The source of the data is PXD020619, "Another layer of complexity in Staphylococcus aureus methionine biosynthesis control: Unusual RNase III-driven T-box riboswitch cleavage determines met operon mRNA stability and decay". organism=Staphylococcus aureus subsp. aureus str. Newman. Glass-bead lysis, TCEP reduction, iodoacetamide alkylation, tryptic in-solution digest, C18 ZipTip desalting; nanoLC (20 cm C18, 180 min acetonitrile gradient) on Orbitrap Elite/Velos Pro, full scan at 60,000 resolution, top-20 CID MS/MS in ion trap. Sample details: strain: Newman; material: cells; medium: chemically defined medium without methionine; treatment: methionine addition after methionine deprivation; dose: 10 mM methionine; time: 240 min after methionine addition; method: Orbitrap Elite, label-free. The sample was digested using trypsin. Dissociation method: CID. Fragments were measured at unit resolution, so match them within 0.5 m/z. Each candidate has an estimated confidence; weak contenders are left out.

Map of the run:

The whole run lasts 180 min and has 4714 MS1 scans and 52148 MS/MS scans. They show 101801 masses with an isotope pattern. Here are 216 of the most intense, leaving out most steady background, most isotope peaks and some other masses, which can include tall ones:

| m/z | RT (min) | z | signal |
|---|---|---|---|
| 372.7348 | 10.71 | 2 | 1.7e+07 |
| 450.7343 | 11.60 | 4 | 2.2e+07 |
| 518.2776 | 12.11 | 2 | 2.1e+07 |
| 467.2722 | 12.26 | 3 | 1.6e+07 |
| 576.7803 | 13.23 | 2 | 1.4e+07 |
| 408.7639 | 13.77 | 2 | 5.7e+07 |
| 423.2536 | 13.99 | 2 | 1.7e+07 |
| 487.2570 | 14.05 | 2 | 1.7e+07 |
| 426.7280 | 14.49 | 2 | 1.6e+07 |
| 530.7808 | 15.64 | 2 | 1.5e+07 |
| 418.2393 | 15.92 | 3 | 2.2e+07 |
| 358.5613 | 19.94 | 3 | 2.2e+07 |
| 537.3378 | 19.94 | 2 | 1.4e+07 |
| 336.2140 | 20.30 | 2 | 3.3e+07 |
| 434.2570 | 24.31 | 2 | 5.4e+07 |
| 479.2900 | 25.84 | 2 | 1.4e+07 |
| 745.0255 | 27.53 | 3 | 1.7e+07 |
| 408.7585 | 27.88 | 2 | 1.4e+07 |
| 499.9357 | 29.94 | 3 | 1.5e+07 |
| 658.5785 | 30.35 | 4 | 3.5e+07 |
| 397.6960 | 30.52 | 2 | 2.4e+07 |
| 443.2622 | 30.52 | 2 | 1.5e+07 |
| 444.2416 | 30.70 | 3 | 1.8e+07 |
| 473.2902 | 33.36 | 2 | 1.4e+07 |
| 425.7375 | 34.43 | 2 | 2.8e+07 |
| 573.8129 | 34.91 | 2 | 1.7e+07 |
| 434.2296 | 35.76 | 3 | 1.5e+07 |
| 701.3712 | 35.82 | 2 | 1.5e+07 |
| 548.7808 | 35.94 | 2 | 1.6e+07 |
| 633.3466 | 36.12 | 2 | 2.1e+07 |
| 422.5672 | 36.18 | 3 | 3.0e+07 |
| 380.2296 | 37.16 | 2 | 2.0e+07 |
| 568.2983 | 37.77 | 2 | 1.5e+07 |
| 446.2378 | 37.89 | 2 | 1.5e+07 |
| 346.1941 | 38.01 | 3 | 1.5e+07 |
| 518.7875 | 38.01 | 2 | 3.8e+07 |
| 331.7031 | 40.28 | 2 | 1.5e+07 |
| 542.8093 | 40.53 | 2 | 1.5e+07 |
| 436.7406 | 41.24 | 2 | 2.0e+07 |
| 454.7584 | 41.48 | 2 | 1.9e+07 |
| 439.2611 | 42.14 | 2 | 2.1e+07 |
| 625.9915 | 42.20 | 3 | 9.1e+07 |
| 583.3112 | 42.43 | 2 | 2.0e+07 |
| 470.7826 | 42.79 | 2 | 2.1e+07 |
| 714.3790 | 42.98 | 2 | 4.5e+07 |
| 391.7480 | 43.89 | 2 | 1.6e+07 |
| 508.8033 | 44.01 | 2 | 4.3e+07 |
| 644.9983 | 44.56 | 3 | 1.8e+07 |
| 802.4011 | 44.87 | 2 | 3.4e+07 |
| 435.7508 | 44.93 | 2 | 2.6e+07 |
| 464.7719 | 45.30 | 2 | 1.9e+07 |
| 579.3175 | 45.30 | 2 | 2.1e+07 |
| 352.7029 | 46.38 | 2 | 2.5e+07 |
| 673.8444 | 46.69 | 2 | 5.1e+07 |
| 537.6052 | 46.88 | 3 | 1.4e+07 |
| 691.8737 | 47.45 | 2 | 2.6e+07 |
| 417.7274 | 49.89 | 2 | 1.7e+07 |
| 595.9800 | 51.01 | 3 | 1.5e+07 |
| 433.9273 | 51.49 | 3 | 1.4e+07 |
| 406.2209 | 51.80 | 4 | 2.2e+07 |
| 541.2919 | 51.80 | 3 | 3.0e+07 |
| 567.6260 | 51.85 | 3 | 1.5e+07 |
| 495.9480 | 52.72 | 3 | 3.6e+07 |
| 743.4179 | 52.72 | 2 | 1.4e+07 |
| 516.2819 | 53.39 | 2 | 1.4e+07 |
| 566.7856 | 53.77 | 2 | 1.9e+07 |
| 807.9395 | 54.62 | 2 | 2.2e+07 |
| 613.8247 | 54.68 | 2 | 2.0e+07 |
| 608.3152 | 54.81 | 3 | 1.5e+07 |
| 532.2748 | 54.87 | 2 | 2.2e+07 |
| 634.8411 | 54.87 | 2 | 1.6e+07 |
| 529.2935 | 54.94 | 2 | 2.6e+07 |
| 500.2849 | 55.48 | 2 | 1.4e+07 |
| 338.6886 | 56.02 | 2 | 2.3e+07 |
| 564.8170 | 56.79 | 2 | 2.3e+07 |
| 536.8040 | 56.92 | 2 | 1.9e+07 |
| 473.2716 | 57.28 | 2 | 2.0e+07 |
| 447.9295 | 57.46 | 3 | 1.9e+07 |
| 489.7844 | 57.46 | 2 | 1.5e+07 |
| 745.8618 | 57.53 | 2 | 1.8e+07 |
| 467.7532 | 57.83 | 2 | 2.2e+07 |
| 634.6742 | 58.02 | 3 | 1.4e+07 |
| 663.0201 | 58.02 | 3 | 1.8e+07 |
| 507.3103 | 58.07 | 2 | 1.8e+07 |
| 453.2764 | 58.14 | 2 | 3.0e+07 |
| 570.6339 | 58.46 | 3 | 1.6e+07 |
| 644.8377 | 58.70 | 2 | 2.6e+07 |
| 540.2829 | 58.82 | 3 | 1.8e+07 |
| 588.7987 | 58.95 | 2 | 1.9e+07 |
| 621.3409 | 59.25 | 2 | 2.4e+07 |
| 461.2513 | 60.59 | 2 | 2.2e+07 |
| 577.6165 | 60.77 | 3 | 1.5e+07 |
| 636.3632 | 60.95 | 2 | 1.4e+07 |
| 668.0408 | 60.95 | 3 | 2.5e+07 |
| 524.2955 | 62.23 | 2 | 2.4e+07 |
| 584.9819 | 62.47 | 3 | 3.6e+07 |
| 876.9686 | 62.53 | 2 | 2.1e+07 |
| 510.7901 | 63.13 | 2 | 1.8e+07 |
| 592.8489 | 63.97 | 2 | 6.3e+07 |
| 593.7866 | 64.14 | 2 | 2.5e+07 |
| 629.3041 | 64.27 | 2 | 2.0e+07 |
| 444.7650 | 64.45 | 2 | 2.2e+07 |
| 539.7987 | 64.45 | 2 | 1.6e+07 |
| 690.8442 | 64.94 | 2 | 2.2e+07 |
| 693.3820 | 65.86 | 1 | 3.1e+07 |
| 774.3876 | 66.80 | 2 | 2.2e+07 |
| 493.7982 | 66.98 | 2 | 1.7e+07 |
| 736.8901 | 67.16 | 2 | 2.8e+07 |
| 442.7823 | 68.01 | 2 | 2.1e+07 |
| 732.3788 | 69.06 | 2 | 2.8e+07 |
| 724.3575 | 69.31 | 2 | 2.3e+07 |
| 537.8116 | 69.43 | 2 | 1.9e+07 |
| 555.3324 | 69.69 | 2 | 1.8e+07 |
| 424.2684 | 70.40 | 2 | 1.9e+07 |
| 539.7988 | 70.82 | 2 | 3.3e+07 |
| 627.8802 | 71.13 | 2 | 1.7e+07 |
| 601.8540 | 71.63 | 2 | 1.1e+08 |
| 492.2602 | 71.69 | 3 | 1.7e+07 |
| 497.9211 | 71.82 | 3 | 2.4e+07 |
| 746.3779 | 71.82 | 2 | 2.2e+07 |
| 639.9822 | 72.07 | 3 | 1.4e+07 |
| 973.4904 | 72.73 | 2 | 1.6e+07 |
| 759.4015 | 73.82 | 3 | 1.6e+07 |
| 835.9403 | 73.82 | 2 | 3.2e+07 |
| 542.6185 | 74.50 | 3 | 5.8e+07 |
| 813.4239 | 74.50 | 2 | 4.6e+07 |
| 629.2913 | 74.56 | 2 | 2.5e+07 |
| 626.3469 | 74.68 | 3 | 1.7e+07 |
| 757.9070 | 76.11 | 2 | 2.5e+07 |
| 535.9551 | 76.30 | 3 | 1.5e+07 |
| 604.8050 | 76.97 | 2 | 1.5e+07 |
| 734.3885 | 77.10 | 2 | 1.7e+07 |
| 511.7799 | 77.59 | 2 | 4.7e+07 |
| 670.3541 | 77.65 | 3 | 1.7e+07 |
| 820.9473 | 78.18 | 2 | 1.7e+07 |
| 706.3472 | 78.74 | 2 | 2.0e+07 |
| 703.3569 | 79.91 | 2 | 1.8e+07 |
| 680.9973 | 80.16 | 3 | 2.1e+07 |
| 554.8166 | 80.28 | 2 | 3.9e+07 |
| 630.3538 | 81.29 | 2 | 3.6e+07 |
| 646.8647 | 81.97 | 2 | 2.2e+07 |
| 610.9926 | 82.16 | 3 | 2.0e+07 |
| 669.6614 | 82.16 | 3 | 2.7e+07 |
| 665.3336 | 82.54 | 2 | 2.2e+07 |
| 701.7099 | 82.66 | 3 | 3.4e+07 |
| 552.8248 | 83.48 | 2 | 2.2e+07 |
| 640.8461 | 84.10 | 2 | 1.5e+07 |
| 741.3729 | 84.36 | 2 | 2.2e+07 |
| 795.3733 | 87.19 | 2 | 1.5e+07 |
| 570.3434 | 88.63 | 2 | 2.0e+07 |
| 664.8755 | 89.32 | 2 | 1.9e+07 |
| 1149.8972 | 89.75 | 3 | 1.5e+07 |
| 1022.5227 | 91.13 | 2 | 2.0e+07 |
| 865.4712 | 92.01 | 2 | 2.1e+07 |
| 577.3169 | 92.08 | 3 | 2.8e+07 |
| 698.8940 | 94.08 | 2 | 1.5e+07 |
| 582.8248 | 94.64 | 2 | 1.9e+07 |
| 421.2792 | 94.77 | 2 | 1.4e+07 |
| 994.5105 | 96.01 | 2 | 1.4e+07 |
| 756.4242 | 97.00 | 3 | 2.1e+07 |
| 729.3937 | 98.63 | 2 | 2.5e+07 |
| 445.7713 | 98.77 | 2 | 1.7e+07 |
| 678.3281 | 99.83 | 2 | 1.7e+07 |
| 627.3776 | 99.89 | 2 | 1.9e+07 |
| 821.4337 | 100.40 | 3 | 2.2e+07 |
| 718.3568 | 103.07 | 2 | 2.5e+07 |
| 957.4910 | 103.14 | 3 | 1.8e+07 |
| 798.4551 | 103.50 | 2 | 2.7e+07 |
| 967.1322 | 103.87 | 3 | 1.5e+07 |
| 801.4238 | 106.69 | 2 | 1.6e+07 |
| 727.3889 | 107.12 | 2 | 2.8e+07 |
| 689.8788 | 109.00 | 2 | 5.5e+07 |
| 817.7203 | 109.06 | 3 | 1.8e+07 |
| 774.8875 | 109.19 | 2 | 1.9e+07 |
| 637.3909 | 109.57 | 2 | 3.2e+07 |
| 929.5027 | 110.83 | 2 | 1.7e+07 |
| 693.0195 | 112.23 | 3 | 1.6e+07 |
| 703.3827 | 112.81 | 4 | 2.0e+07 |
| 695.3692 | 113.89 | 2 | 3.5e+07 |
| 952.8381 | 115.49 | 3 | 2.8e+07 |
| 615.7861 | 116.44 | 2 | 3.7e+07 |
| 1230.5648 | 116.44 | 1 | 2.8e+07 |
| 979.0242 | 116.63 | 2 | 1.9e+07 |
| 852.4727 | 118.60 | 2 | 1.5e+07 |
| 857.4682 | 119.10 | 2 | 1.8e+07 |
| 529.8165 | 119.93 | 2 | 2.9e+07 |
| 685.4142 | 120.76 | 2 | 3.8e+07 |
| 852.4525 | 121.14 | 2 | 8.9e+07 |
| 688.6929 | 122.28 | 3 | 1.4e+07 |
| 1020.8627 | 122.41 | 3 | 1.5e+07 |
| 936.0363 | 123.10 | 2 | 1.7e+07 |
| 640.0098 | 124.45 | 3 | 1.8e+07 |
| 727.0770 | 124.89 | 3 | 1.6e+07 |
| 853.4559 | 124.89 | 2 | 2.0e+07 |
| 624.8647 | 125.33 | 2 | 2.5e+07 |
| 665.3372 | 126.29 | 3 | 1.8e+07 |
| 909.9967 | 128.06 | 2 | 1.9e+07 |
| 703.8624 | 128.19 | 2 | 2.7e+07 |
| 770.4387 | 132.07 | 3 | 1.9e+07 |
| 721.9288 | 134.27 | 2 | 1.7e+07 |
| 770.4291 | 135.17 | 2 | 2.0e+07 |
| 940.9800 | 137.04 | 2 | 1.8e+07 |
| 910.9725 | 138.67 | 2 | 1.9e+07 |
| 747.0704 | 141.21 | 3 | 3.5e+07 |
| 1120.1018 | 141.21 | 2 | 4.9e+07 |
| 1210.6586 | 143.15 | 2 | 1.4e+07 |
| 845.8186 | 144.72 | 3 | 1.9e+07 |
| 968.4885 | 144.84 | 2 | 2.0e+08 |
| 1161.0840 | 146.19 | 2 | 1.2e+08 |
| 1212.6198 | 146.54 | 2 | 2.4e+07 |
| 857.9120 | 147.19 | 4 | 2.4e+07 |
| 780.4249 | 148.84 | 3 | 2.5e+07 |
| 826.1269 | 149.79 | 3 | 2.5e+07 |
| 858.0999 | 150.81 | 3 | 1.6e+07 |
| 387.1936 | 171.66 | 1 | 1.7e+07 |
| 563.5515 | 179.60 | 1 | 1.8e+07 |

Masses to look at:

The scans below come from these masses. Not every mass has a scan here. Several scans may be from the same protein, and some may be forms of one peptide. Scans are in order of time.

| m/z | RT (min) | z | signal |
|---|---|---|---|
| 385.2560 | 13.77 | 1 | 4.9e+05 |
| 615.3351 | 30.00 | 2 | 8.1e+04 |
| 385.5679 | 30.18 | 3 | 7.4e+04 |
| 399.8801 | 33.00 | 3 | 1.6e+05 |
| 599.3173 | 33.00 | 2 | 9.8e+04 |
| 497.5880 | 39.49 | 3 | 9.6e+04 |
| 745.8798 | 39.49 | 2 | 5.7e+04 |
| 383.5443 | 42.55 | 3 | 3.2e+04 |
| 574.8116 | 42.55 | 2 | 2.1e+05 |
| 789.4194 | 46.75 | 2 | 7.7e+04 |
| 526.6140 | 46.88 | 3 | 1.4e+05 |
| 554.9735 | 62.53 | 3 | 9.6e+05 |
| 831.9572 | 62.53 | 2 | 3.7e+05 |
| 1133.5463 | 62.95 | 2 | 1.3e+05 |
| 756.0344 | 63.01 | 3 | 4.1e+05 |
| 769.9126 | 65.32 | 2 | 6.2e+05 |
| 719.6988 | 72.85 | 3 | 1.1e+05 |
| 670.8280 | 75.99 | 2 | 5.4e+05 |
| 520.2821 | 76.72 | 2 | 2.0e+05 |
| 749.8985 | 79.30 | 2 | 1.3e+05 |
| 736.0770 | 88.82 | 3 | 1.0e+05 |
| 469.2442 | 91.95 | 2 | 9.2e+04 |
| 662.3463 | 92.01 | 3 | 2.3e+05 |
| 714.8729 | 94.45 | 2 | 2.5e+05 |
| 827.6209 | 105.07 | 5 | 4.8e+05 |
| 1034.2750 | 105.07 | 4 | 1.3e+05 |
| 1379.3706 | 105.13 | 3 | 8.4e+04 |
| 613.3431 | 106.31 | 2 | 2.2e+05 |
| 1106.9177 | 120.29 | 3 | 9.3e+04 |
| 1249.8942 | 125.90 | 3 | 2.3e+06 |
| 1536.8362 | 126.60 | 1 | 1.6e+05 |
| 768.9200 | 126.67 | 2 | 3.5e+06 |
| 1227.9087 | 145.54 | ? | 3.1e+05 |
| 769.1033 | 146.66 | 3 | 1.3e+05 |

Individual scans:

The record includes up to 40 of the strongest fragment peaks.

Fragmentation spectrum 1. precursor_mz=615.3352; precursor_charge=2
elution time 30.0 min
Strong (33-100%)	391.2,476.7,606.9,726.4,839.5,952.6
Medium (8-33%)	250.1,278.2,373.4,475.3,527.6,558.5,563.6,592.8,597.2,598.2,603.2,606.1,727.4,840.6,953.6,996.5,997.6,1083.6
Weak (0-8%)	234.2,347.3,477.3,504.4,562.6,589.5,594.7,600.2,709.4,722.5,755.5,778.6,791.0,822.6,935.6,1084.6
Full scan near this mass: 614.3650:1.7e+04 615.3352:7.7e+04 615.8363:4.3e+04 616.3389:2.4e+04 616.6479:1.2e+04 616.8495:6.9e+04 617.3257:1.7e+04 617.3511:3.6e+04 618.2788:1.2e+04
Peak annotations: y2 (234.2); a2 (250.1); b2 (278.2); y3 (347.3); b3-H2O (373.4); b3 (391.2); y4 (475.3); y8^2 (476.7); b4 (504.4); y9^2 (558.5); parent-H2O^2 (606.1); y6-NH3 (709.4); y6 (726.4); y6+i (727.4); b6 (755.5); y7-NH3 (822.6); y7 (839.5); y7+i (840.6); y8-NH3 (935.6); y8 (952.6); y8+i (953.6); b8 (996.5); b8+i (997.6); b9 (1083.6); b9+i (1084.6)
Suggested sequence: NYLLNHQISK
Certainty: secure, 99%
From: Capsular polysaccharide biosynthesis protein glycosyltransferase CapL (capL, A0A0H3K5N3)

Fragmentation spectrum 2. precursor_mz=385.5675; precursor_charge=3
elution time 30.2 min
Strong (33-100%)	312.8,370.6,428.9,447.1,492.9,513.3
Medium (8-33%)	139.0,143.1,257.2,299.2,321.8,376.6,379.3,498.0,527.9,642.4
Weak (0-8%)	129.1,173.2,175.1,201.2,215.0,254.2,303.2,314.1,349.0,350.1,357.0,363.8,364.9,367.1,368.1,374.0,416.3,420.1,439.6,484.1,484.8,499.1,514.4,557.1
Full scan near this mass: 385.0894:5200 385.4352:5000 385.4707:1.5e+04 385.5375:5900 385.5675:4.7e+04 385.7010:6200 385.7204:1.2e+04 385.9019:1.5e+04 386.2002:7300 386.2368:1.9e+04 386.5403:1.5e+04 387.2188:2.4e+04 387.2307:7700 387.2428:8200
Peak annotations: a1 (129.1); y1 (175.1); b4^2 (257.2); b4 (513.3); y5 (642.4)
Suggested sequence: (ac)-NENIKLLLR
Certainty: favoured, 80%
From: Helix-turn-helix transcriptional regulator (FP483_14825, A0A517KFR5), if the peptide is right

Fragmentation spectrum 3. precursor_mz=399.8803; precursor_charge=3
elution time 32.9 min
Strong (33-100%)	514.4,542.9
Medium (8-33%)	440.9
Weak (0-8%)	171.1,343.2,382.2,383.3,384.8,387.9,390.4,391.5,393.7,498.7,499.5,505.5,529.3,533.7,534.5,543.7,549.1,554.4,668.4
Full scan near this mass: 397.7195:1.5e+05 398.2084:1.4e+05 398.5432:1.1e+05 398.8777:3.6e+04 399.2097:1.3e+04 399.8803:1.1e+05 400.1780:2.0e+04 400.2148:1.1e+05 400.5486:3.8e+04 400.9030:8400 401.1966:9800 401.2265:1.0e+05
Peak annotations: b2 (171.1); y3-H2O (382.2); y7^2 (440.9); y8^2 (514.4); y4 (529.3); y9-H2O^2 (533.7); y9^2 (542.9)
Suggested sequence: IGFSTYERPK
Certainty: probable, 90%
From: ATP-dependent helicase/nuclease subunit A (addA, A6QFH8)

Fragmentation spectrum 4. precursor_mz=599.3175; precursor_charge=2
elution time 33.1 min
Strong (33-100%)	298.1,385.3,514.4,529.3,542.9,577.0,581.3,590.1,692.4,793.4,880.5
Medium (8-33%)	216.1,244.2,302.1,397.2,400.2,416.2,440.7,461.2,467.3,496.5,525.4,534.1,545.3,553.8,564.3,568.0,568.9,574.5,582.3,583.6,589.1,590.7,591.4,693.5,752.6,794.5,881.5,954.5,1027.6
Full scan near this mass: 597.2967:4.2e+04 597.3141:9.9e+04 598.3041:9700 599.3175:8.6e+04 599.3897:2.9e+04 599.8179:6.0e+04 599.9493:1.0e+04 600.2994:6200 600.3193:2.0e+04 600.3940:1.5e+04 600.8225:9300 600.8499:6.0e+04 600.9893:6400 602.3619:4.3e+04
The same neutral mass as scan 3, at another charge and at about the same time. The peaks in common include that scan's y4, y7^2, y8^2 and y9^2.
Peak annotations: y2 (244.2); y6^2 (397.2); y3 (400.2); y7^2 (440.7); y8^2 (514.4); y4 (529.3); y9^2 (542.9); parent-H2O^2 (590.1); y5 (692.4); y5+i (693.5); y6 (793.4); y6+i (794.5); y7 (880.5); y7+i (881.5); b8 (954.5); y8 (1027.6)
Suggested sequence: IGFSTYERPK
Certainty: secure, 99%
From: ATP-dependent helicase/nuclease subunit A (addA, A6QFH8)

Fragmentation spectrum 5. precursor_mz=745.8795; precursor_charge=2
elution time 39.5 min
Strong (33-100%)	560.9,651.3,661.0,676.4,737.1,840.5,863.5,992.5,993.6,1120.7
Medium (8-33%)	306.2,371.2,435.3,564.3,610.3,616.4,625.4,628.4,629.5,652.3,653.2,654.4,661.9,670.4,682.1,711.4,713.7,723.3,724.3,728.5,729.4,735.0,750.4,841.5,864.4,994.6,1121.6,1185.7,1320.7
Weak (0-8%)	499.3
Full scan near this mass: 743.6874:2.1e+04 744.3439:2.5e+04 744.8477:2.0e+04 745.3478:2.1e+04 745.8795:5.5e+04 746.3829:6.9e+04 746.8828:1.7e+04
Peak annotations: y2 (306.2); b4 (371.2); y3 (435.3); b5 (499.3); y9^2 (560.9); y4 (564.3); b6-H2O (610.3); y10-H2O^2 (616.4); y10^2 (625.4); b6 (628.4); b6+i (629.5); y5 (651.3); y5+i (652.3); y11^2 (661.0); parent-H2O^2 (737.1); y6 (750.4); b8 (840.5); b8+i (841.5); y7 (863.5); y7+i (864.4); y8 (992.5); y8+i (993.6); y9 (1120.7); y9+i (1121.6); b11 (1185.7); y11 (1320.7)
Suggested sequence: AVAEKELVSEEMR
Certainty: secure, 99%
From: ATP-dependent helicase/nuclease subunit A (addA, A6QFH8)

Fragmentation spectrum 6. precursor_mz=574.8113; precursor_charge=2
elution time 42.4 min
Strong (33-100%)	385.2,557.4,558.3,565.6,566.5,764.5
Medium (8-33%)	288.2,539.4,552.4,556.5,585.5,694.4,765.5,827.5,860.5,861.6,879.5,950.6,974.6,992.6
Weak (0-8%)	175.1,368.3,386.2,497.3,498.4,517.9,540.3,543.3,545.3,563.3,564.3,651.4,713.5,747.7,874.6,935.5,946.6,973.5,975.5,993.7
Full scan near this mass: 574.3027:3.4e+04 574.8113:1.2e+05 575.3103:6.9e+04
Peak annotations: y1 (175.1); b3-NH3 (368.3); b3 (385.2); b3+i (386.2); b4 (498.4); parent-H2O^2 (565.6); b5 (585.5); y5 (651.4); b6 (713.5); y6 (764.5); y6+i (765.5); b7 (827.5); y7 (879.5); a8 (946.6); b8 (974.6); y8 (992.6); y8+i (993.7)
Suggested sequence: RIDLSQNFR
Certainty: secure, 99%
From: ATP-dependent helicase/nuclease subunit A (addA, A6QFH8)

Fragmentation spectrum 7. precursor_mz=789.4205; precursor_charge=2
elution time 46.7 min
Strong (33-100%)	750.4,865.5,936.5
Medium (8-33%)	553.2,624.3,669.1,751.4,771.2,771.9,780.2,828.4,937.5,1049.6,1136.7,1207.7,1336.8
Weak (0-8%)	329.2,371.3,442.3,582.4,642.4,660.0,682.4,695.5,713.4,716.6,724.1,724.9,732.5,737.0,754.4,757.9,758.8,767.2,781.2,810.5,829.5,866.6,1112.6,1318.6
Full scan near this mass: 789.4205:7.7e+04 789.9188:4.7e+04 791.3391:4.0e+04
Peak annotations: b3 (371.3); b4 (442.3); y5 (582.4); b6-H2O (624.3); b6 (642.4); y13^2 (669.1); b7-H2O (695.5); b7 (713.4); y7-H2O (732.5); y7 (750.4); y7+i (751.4); parent-H2O^2 (780.2); b8-H2O (810.5); b8 (828.4); b8+i (829.5); y8 (865.5); y8+i (866.6); y9 (936.5); y9+i (937.5); y10 (1049.6); y11 (1136.7); y12 (1207.7); b13 (1318.6); y13 (1336.8)
Suggested sequence: IQEASIADPANAHLK
Certainty: secure, 99%
From: ATP-dependent helicase/nuclease subunit A (addA, A6QFH8)

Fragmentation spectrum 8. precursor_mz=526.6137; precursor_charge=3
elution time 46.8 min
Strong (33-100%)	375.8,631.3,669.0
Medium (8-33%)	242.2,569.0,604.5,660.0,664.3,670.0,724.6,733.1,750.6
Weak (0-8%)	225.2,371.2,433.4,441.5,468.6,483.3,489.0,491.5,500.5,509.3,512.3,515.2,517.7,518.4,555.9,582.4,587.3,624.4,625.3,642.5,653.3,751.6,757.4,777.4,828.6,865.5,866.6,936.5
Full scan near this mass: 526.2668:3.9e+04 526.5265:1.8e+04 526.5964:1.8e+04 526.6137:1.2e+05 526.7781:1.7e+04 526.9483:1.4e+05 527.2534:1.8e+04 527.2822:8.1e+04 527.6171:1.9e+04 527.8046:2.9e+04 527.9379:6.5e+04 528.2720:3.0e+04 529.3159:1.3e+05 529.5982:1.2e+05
The same neutral mass as scan 7, at another charge and at about the same time. The peaks in common include scan 7's b3, b6, b8, y7, y8, y9 and y13^2.
Peak annotations: b2-NH3 (225.2); b2 (242.2); b3 (371.2); y7^2 (375.8); y8^2 (433.4); b5-NH3 (512.3); b11^2 (555.9); y11^2 (569.0); y12^2 (604.5); b6-H2O (624.4); b6-NH3 (625.3); b6 (642.5); b13^2 or y13-H2O^2 (660.0); y13^2 (669.0); y14^2 (733.1); y7 (750.6); y7+i (751.6); b8 (828.6); y8 (865.5); y8+i (866.6); y9 (936.5)
Suggested sequence: IQEASIADPANAHLK
Certainty: secure, 99%
From: ATP-dependent helicase/nuclease subunit A (addA, A6QFH8)

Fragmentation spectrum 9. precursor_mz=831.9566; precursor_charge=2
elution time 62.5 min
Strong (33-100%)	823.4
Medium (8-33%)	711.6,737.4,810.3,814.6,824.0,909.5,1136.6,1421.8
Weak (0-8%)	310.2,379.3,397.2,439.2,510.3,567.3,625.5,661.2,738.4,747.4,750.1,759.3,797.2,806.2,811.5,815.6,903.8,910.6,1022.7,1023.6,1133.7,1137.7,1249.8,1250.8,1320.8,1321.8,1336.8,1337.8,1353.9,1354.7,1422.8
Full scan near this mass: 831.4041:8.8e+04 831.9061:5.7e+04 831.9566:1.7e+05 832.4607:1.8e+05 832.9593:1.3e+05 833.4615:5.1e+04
Peak annotations: y2 (310.2); b4-NH3 (397.2); y3 (439.2); b5-NH3 (510.3); y4 (567.3); y10^2 (625.5); y12^2 (711.6); b7-NH3 (737.4); b7-NH3+i (738.4); y6 (810.3); y6+i (811.5); parent-H2O^2 (823.4); y7 (909.5); y7+i (910.6); y9 (1136.6); y9+i (1137.7); y10 (1249.8); y10+i (1250.8); y11 (1320.8); y11+i (1321.8); b12-NH3 (1336.8); b12-NH3+i (1337.8); b12 (1353.9); b12+i (1354.7); y12 (1421.8); y12+i (1422.8)
Suggested sequence: QITALNIVNEKEYK
Certainty: secure, 99%
From: Zinc metallopeptidase (NWMN_1371, A0A0H3K868)

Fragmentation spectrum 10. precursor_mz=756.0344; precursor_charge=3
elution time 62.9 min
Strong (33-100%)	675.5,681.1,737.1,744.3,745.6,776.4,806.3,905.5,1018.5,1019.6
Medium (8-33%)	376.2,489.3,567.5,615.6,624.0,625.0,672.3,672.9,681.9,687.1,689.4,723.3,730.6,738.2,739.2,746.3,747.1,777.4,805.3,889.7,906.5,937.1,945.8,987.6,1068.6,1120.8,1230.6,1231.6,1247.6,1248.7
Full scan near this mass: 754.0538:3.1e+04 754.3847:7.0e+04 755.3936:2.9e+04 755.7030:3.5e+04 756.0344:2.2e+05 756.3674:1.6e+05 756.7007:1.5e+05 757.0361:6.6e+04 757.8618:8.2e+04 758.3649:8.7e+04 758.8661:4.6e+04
Peak annotations: y3 (376.2); y4 (489.3); y10^2 (567.5); b10^2 (624.0); y6 (675.5); y12^2 or b11^2 (681.1); y13^2 (730.6); b12^2 (745.6); y7 (776.4); y7+i (777.4); b6 (806.3); y8 or b7 (905.5); b16^2 (945.8); b8 (1018.5); y11 (1247.6)
Suggested sequence: YEDREIVINNNETGEITQK as its M+1 isotope
Certainty: probable, 90%
From: Probable branched-chain-amino-acid aminotransferase (ilvE, P63512)

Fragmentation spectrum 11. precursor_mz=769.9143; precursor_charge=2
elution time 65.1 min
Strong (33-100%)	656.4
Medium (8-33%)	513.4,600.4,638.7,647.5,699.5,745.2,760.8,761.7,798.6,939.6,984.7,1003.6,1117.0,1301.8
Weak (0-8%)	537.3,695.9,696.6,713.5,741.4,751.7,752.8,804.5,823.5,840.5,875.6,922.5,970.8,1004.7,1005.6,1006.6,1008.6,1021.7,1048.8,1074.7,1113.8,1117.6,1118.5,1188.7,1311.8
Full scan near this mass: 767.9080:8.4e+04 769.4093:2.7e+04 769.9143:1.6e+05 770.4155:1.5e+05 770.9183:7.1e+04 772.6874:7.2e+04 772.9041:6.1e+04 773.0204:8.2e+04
Peak annotations: y5 (513.4); b5-H2O (537.3); y6 (600.4); y13-H2O^2 (647.5); y13^2 (656.4); y7 (699.5); b7 (741.4); parent-H2O^2 (760.8); parent-NH3^2 (761.7); y8 (798.6); b8-NH3 (823.5); b8 (840.5); b9-NH3 (922.5); b9 (939.6); y10 (984.7); b10-H2O (1008.6); y11 (1113.8); y13 (1311.8)
Suggested sequence: INPTEGEVVSPIAGR
Certainty: secure, 99%
From: PTS system glucose-specific EIIA component (crr, Q93P61)

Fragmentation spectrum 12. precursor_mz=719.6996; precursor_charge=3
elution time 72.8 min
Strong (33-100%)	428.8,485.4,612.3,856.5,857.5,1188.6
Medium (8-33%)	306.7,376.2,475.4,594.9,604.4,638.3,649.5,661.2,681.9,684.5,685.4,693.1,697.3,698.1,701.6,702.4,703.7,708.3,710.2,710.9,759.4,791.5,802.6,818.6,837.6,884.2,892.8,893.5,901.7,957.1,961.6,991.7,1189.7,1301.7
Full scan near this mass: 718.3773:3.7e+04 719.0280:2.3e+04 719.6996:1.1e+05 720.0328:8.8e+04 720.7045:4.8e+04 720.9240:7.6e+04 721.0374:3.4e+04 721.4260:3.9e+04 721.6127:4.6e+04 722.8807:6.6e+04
Peak annotations: y5^2 (306.7); y3 (376.2); y7^2 (428.8); y4 (475.4); y8^2 (485.4); b10^2 or b15^3 (594.9); y5 (612.3); y17^3 (681.9); b6-H2O (684.5); b6-NH3 (685.4); b6 (702.4); y6 (759.4); y14^2 (837.6); y7 (856.5); y7+i (857.5); y15^2 (901.7); b10 (1188.6); b10+i (1189.7); b11 (1301.7)
Suggested sequence: NLQQAFKNEDIPFHVNSR
Certainty: secure, 99%
From: ATP-dependent helicase/nuclease subunit A (addA, A6QFH8)

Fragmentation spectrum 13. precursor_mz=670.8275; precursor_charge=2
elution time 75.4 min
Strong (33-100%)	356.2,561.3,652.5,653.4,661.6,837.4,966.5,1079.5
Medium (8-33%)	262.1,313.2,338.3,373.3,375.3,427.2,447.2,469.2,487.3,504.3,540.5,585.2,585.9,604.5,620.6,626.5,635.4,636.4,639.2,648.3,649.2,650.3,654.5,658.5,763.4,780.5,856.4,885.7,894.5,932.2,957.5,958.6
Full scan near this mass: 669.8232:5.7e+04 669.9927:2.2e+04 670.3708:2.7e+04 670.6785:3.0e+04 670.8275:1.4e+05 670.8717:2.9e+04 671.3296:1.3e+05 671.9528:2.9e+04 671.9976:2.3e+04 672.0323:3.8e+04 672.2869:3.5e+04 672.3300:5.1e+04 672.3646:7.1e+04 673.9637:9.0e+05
Peak annotations: b2 (262.1); b3 (375.3); y4 (447.2); b4-NH3 (487.3); b4 (504.3); y9^2 (540.5); y5 (561.3); b5-NH3 (650.3); parent-H2O^2 (661.6); b6-NH3 (763.4); b6 (780.5); y7 (837.4); b7 (894.5); y8 (966.5); y9 (1079.5)
Suggested sequence: FNLEYINN(deam)NAK
Certainty: uncertain, 50%
Could also be: FNLEYINNN(deam)AK (uncertain, 45%)
Too few site-determining ions to place the modification firmly.
From: PTS system glucose-specific EIIA component (crr, Q93P61)

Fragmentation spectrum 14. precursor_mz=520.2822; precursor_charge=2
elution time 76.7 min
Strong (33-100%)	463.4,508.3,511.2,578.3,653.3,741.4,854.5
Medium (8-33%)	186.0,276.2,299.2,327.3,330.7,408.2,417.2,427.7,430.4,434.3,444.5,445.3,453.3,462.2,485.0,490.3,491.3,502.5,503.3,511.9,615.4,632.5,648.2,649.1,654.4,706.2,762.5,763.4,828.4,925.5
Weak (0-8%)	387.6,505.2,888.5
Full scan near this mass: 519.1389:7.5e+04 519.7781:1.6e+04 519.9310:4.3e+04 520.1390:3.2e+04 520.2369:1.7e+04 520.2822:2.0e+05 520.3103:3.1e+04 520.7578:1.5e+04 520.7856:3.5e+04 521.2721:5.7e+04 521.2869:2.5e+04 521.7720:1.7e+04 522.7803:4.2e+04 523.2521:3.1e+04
Peak annotations: b2 (186.0); b3 (299.2); y3 (408.2); y7^2 (427.7); a4 (434.3); b4 (462.2); y8^2 (485.0); parent-H2O^2 (511.2); y5 (578.3); b6 (632.5); y6 (741.4); b7-NH3 (762.5); y7 (854.5)
Suggested sequence: ANLYGLFNK
Certainty: secure, 99%
From: ATP-dependent helicase/nuclease subunit A (addA, A6QFH8)

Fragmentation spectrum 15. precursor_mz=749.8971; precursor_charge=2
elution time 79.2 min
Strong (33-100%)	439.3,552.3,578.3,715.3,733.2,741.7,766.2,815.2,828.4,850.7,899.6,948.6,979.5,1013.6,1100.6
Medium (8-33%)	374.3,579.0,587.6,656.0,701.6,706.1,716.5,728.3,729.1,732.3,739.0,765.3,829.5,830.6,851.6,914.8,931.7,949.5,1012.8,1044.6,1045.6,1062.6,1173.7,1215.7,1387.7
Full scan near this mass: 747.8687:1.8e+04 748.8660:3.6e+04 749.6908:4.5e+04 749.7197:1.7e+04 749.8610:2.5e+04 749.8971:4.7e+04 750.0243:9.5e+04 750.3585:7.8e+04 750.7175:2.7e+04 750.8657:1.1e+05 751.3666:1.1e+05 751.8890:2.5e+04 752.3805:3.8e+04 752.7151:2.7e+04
Peak annotations: y3 (374.3); b4-NH3 (552.3); parent-NH3^2 (741.7); b6-H2O (765.3); y9 (1044.6)
Suggested sequence: YYQNTLQTILNK
Certainty: probable, 90%
From: ATP-dependent helicase/nuclease subunit A (addA, A6QFH8)

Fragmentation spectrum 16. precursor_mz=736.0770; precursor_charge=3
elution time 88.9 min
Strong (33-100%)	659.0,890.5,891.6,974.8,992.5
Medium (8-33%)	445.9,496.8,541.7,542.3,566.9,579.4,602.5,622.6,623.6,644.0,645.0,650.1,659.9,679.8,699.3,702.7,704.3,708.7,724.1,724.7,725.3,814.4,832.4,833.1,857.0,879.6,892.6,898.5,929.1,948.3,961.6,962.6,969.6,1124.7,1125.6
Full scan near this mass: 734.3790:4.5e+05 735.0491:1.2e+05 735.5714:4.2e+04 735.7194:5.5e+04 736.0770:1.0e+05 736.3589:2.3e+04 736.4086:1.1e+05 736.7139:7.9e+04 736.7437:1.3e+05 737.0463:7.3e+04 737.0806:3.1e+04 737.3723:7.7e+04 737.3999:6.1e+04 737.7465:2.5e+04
Peak annotations: y8^2 (445.9); b5 (542.3); y5 (579.4); b11^2 (623.6); b12^2 (659.0); b15^2 (814.4); y15^2 (833.1); y8 (890.5); y8+i (891.6); b8 (898.5); y9 (961.6); y9+i (962.6); b9 (969.6); y10 (1124.7); y10+i (1125.6)
Suggested sequence: GKEVQKDIAIYAPLTGEFVK
Certainty: probable, 90%
From: PTS system glucose-specific EIIA component (crr, Q93P61)

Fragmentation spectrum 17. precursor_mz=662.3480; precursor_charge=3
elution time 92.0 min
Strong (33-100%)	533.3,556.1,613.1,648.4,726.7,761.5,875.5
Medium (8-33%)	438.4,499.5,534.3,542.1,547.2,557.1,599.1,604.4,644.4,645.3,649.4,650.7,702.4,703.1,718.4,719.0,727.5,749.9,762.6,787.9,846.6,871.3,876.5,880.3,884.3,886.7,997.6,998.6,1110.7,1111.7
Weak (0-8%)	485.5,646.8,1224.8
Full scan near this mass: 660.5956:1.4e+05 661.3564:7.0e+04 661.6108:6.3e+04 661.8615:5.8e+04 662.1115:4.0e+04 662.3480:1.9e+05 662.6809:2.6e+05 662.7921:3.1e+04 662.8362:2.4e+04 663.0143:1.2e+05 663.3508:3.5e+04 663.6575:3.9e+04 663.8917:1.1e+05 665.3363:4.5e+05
Peak annotations: y7^2 (438.4); b8^2 (499.5); y4 (533.3); y4+i (534.3); b9^2 (556.1); b10^2 (613.1); y5 (648.4); y5+i (649.4); b12^2 (726.7); y6 (761.5); y6+i (762.6); y7 (875.5); y7+i (876.5); y14^2 (880.3); b8 (997.6); b8+i (998.6); b9 (1110.7); b9+i (1111.7); b10 (1224.8)
Suggested sequence: LIQQHYDVLNIDPNFR
Certainty: probable, 90%
From: ATP-dependent helicase/nuclease subunit A (addA, A6QFH8)

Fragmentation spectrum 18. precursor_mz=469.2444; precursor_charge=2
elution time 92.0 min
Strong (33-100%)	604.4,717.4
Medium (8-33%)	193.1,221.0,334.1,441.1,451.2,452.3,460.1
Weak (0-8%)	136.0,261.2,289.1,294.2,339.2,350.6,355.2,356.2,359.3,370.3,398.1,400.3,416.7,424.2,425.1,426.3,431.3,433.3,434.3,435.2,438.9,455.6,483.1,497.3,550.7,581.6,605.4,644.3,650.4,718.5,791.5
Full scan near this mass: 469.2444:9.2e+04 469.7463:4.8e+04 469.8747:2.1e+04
Peak annotations: imm. Y (136.0); a2 (193.1); b2 (221.0); y2 (294.2); b3 (334.1); y5^2 (359.3); y6^2 (441.1); parent-H2O^2 (460.1); b4 (497.3); y4 (604.4); y4+i (605.4); b5 (644.3); y5 (717.4); y5+i (718.5); b6 (791.5)
Suggested sequence: GYLYFFK
Certainty: secure, 99%
From: ATP-dependent helicase/nuclease subunit A (addA, A6QFH8)

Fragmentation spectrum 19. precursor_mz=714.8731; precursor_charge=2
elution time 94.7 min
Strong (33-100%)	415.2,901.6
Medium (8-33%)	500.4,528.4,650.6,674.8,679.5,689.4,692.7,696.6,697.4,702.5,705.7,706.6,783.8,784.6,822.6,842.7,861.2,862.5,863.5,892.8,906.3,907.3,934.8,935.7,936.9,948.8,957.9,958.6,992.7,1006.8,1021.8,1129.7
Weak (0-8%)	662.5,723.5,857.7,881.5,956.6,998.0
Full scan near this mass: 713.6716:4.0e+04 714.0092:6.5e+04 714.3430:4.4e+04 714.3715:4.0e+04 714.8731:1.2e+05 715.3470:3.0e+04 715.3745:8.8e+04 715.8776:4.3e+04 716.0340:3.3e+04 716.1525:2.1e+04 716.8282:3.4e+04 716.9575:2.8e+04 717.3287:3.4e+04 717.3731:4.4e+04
Peak annotations: b3 (415.2); a4 (500.4); b4 (528.4); y6 (689.4); b6-NH3 (723.5); y8 (901.6); y10 (1129.7)
Suggested sequence: (cam)-IEDIPDPVFAQK
Certainty: outside chance, 35%
From: PTS system glucose-specific EIIA component (crr, Q93P61), if the peptide is right

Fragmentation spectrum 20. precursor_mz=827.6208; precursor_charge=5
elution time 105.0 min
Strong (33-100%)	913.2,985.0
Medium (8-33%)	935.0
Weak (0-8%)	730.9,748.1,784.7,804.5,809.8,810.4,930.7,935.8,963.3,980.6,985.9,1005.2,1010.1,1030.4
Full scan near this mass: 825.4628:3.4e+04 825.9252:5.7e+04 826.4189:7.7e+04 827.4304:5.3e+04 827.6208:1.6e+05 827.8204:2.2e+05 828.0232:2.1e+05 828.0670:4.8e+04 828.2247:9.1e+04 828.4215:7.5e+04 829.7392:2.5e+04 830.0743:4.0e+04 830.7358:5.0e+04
Peak annotations: y5 (784.7)
Suggested sequence: VVSLSPANYDRPSVAGTAIAAHEVGHAIQDHQGYWFLR as its M+1 isotope
Certainty: uncertain, 45%
Could also be: VVSLSPAN(deam)YDRPSVAGTAIAAHEVGHAIQDHQGYWFLR (outside chance, 5%)
A deamidated peptide is hard to tell from a heavier isotope of the unmodified one.
From: Zinc metallopeptidase (NWMN_1371, A0A0H3K868), if the peptide is right

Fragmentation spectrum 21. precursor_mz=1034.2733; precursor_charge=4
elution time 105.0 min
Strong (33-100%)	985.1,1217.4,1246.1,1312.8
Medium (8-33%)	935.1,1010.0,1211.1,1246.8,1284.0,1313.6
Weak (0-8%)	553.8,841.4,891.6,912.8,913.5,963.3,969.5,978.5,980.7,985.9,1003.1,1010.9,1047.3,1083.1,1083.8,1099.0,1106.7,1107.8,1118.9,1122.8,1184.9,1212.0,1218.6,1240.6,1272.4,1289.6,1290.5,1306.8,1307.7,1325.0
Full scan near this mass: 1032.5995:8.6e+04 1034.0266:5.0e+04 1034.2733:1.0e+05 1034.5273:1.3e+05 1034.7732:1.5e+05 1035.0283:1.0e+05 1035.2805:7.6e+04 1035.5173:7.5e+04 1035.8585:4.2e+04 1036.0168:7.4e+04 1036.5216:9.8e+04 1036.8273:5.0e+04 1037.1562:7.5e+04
Peak annotations: y8^2 (553.8); y6 (841.4); b9-H2O (913.5); y7 (969.5); b20^2 (985.1); b30^3 (1010.0); y8 (1106.7); y8+i (1107.8); y34^3 (1246.1)
Suggested sequence: VVSLSPANYDRPSVAGTAIAAHEVGHAIQDHQGYWFLR as its M+1 isotope
Certainty: uncertain, 55%
Could also be: VVSLSPANYDRPSVAGTAIAAHEVGHAIQ(deam)DHQGYWFLR (outside chance, 15%); VVSLSPAN(deam)YDRPSVAGTAIAAHEVGHAIQDHQGYWFLR (outside chance, 10%)
From: Zinc metallopeptidase (NWMN_1371, A0A0H3K868), if the peptide is right

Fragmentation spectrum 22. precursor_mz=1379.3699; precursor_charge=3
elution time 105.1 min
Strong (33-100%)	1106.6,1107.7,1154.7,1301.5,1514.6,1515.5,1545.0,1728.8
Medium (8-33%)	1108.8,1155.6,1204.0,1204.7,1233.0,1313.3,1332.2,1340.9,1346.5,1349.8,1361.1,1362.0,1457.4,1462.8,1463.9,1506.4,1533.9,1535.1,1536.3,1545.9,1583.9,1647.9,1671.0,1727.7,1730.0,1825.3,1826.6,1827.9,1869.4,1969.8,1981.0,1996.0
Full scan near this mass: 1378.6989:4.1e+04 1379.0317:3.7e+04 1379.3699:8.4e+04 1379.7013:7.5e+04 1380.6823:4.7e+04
Peak annotations: y8 (1106.6); y8+i (1107.7); b24^2 (1204.0); y10 (1349.8); y11 (1462.8); y11+i (1463.9); b30^2 (1514.6); y12 (1533.9); y13 (1671.0); y14 (1727.7)
Suggested sequence: VVSLSPANYDRPSVAGTAIAAHEVGHAIQDHQGYWFLR as its M+3 isotope
Certainty: uncertain, 40%
Could also be: VVSLSPAN(deam)YDRPSVAGTAIAAHEVGHAIQDHQGYWFLR as its M+2 isotope (outside chance, 15%)
A deamidated peptide is hard to tell from a heavier isotope of the unmodified one.
From: Zinc metallopeptidase (NWMN_1371, A0A0H3K868), if the peptide is right

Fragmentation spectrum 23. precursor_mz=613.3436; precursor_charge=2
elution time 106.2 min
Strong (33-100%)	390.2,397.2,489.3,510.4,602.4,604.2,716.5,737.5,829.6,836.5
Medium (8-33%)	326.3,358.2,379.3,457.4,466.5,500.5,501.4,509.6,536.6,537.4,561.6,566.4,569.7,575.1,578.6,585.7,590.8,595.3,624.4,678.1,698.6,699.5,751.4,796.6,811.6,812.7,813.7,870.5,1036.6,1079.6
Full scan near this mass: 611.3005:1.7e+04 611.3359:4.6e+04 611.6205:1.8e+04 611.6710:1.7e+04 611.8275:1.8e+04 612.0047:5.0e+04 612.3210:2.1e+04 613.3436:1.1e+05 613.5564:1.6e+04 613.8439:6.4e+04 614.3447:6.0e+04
Peak annotations: b3 (326.3); b4-H2O (379.3); y3 (390.2); b4 (397.2); y4 (489.3); y9^2 (501.4); b5 (510.4); y5 (602.4); parent-H2O^2 (604.2); b6 (624.4); y6 (716.5); b7 (737.5); y7 (829.6); b8 (836.5); b10 (1079.6)
Suggested sequence: (pyro)-QITALNIVNEK
Certainty: secure, 99%
From: Zinc metallopeptidase (NWMN_1371, A0A0H3K868)

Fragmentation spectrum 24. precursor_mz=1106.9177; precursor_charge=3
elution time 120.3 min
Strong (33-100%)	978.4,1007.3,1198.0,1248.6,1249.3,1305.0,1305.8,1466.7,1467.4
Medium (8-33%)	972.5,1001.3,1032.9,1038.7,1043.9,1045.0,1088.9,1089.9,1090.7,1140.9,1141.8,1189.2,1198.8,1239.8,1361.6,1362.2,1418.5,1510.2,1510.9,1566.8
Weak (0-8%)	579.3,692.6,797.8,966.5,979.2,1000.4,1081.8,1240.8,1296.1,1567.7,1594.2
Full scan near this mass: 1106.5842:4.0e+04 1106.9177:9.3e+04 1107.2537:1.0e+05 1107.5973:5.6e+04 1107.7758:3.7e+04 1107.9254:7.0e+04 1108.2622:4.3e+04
Peak annotations: b6-H2O (579.3); b7-H2O (692.6); y27-H2O^3 or y27-NH3^3 (972.5); y27^3 (978.4); y28^3 (1007.3); y19^2 (1032.9); b10 (1038.7); y29^3 (1045.0); y20-H2O^2 (1081.8); y20^2 (1090.7); y21^2 (1140.9); y22-H2O^2 (1189.2); y22^2 (1198.0); y23-H2O^2 (1239.8); y23^2 (1248.6); y24-H2O^2 (1296.1); y24^2 (1305.0); y25^2 (1361.6); y26^2 (1418.5); y27^2 (1466.7); y28^2 (1510.2); y29^2 (1566.8)
Suggested sequence: SVISPIIITNTDQAASIN(deam)IYDENAVIKGETK
Certainty: uncertain, 40%
Could also be: SVISPIIITNTDQAASINIYDEN(deam)AVIKGETK (outside chance, 30%); SVISPIIITNTDQ(deam)AASINIYDENAVIKGETK (outside chance, 10%)
Too few site-determining ions to place the modification firmly.
From: PTS system glucose-specific EIIA component (crr, Q93P61), if the peptide is right

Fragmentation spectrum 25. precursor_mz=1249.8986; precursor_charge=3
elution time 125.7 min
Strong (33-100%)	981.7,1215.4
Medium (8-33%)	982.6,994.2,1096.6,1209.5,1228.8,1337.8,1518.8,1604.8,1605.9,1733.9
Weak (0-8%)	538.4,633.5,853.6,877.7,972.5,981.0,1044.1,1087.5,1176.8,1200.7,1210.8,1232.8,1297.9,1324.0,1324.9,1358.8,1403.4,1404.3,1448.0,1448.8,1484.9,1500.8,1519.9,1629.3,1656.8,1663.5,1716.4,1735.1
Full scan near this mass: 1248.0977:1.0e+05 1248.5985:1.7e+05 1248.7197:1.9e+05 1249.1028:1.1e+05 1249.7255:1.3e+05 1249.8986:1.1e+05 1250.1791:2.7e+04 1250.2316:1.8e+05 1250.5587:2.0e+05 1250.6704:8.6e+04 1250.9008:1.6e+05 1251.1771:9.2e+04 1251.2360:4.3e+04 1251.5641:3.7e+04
Peak annotations: no ion series assigned
Suggested sequence: unknown

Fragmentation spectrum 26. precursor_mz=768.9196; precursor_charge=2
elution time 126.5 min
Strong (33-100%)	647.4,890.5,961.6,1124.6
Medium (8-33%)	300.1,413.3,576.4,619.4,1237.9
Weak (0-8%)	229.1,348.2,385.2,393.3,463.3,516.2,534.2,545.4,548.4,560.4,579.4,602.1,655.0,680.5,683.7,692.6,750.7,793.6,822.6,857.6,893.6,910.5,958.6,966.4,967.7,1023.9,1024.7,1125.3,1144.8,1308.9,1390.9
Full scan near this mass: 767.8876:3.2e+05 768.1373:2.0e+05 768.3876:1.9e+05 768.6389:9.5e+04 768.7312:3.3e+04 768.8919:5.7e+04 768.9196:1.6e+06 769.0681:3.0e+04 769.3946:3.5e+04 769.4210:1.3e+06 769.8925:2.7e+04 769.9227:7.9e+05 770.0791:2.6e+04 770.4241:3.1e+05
Compared with scan 16, the neutral mass is about 669.38 Da lighter. The peaks in common include that scan's y5, y8, y9 and y10. Moved by the same mass: that scan's b9 to 300.1 (b3 here).
Peak annotations: b3 (300.1); a4 (385.2); y3 (393.3); b4 (413.3); a5 (548.4); b5 (576.4); y5 (579.4); a6 or y11^2 (619.4); b6 (647.4); y12^2 (655.0); y6 (680.5); y7 (793.6); b8 (857.6); y8 (890.5); b9 (958.6); y9 (961.6); y10 (1124.6); b11 (1144.8); y11 (1237.9); y12 (1308.9); b13 (1390.9)
Suggested sequence: DIAIYAPLTGEFVK
Certainty: secure, 99%
From: PTS system glucose-specific EIIA component (crr, Q93P61)

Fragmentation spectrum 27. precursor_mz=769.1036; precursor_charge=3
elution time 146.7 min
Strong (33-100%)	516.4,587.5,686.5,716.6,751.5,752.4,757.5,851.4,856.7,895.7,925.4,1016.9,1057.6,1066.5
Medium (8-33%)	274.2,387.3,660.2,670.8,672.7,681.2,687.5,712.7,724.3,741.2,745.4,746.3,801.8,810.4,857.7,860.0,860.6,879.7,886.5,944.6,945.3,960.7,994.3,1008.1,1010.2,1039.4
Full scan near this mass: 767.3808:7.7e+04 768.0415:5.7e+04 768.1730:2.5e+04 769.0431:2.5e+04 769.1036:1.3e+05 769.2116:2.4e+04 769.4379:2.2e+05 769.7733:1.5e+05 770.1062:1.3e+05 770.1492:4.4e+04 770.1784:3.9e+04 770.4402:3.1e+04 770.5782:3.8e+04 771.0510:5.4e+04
Peak annotations: y2 (274.2); y3 (387.3); y4 (516.4); y5 (587.5); y6 (686.5); y6+i (687.5); y7 (757.5); b17^2 (810.4); y8 (856.7); y8+i (857.7); b18^2 (860.0); b19-H2O^2 (886.5); b19^2 (895.7); b21^2 (1016.9); b22^2 (1066.5)
Suggested sequence: KVLSAAAMTYVAATAVAVAELVR
Certainty: probable, 90%
From: Zinc metallopeptidase (NWMN_1371, A0A0H3K868)

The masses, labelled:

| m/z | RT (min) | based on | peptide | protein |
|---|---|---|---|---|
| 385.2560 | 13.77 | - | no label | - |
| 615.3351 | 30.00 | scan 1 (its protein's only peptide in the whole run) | NYLLNHQISK | capL (rests on one peptide) |
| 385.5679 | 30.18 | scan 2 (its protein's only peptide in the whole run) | (ac)-NENIKLLLR (uncertain) | Helix-turn-helix transcriptional regulator (A0A517KFR5), if the peptide is right (rests on one peptide) |
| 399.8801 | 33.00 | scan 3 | IGFSTYERPK | addA |
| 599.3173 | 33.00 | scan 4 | IGFSTYERPK | addA |
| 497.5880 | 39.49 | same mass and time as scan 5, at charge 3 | AVAEKELVSEEMR | addA |
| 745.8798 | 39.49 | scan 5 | AVAEKELVSEEMR | addA |
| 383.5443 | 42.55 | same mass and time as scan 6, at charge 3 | RIDLSQNFR | addA |
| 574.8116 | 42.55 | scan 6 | RIDLSQNFR | addA |
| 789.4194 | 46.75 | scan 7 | IQEASIADPANAHLK | addA |
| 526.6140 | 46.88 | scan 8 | IQEASIADPANAHLK | addA |
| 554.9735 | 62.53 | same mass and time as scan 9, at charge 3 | QITALNIVNEKEYK | Zinc metallopeptidase (A0A0H3K868) |
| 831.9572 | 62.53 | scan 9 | QITALNIVNEKEYK | Zinc metallopeptidase (A0A0H3K868) |
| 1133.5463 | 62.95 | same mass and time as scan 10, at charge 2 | YEDREIVINNNETGEITQK as its M+1 isotope | ilvE |
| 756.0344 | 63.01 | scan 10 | YEDREIVINNNETGEITQK as its M+1 isotope | ilvE |
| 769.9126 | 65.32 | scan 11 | INPTEGEVVSPIAGR | crr |
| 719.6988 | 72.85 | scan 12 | NLQQAFKNEDIPFHVNSR | addA |
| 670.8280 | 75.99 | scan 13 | FNLEYINN(deam)NAK (site uncertain) | crr |
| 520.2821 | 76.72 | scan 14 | ANLYGLFNK | addA |
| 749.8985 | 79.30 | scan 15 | YYQNTLQTILNK | addA |
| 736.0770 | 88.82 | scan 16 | GKEVQKDIAIYAPLTGEFVK | crr |
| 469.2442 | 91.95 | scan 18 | GYLYFFK | addA |
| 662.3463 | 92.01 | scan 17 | LIQQHYDVLNIDPNFR | addA |
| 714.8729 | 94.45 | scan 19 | (cam)-IEDIPDPVFAQK (only a guess) | crr, if the peptide is right |
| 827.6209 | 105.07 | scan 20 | VVSLSPANYDRPSVAGTAIAAHEVGHAIQDHQGYWFLR as its M+1 isotope (only a guess) | Zinc metallopeptidase (A0A0H3K868), if the peptide is right |
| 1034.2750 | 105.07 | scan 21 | VVSLSPANYDRPSVAGTAIAAHEVGHAIQDHQGYWFLR as its M+1 isotope (uncertain) | Zinc metallopeptidase (A0A0H3K868), if the peptide is right |
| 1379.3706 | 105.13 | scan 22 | VVSLSPANYDRPSVAGTAIAAHEVGHAIQDHQGYWFLR as its M+3 isotope (only a guess) | Zinc metallopeptidase (A0A0H3K868), if the peptide is right |
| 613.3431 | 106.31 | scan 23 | (pyro)-QITALNIVNEK | Zinc metallopeptidase (A0A0H3K868) |
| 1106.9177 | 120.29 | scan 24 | SVISPIIITNTDQAASIN(deam)IYDENAVIKGETK (only a guess) | crr, if the peptide is right |
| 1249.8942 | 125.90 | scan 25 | no label | - |
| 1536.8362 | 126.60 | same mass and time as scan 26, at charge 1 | DIAIYAPLTGEFVK | crr |
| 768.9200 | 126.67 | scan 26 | DIAIYAPLTGEFVK | crr |
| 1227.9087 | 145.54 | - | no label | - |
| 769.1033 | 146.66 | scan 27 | KVLSAAAMTYVAATAVAVAELVR | Zinc metallopeptidase (A0A0H3K868) |

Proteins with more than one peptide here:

- Scans 3, 4, 5, 6, 7, 8, 12, 14, 15, 17 and 18: 9 peptides of ATP-dependent helicase/nuclease subunit A (addA, A6QFH8). These scans cover residues 80-94, 115-130, 465-473, 584-601, 726-734, 841-853, 1026-1035, 1190-1201 and 1205-1211 of its 1217 residues.
- Scans 9, 23 and 27: 3 peptides of Zinc metallopeptidase (NWMN_1371, A0A0H3K868). These scans cover residues 187-200 and 204-226 of its 235 residues. Scans 20, 21 and 22 may belong here too.
- Scans 11, 13, 16 and 26: 4 peptides of PTS system glucose-specific EIIA component (crr, Q93P61). These scans cover residues 9-28, 48-62 and 118-128 of its 166 residues. Scans 19 and 24 may belong here too.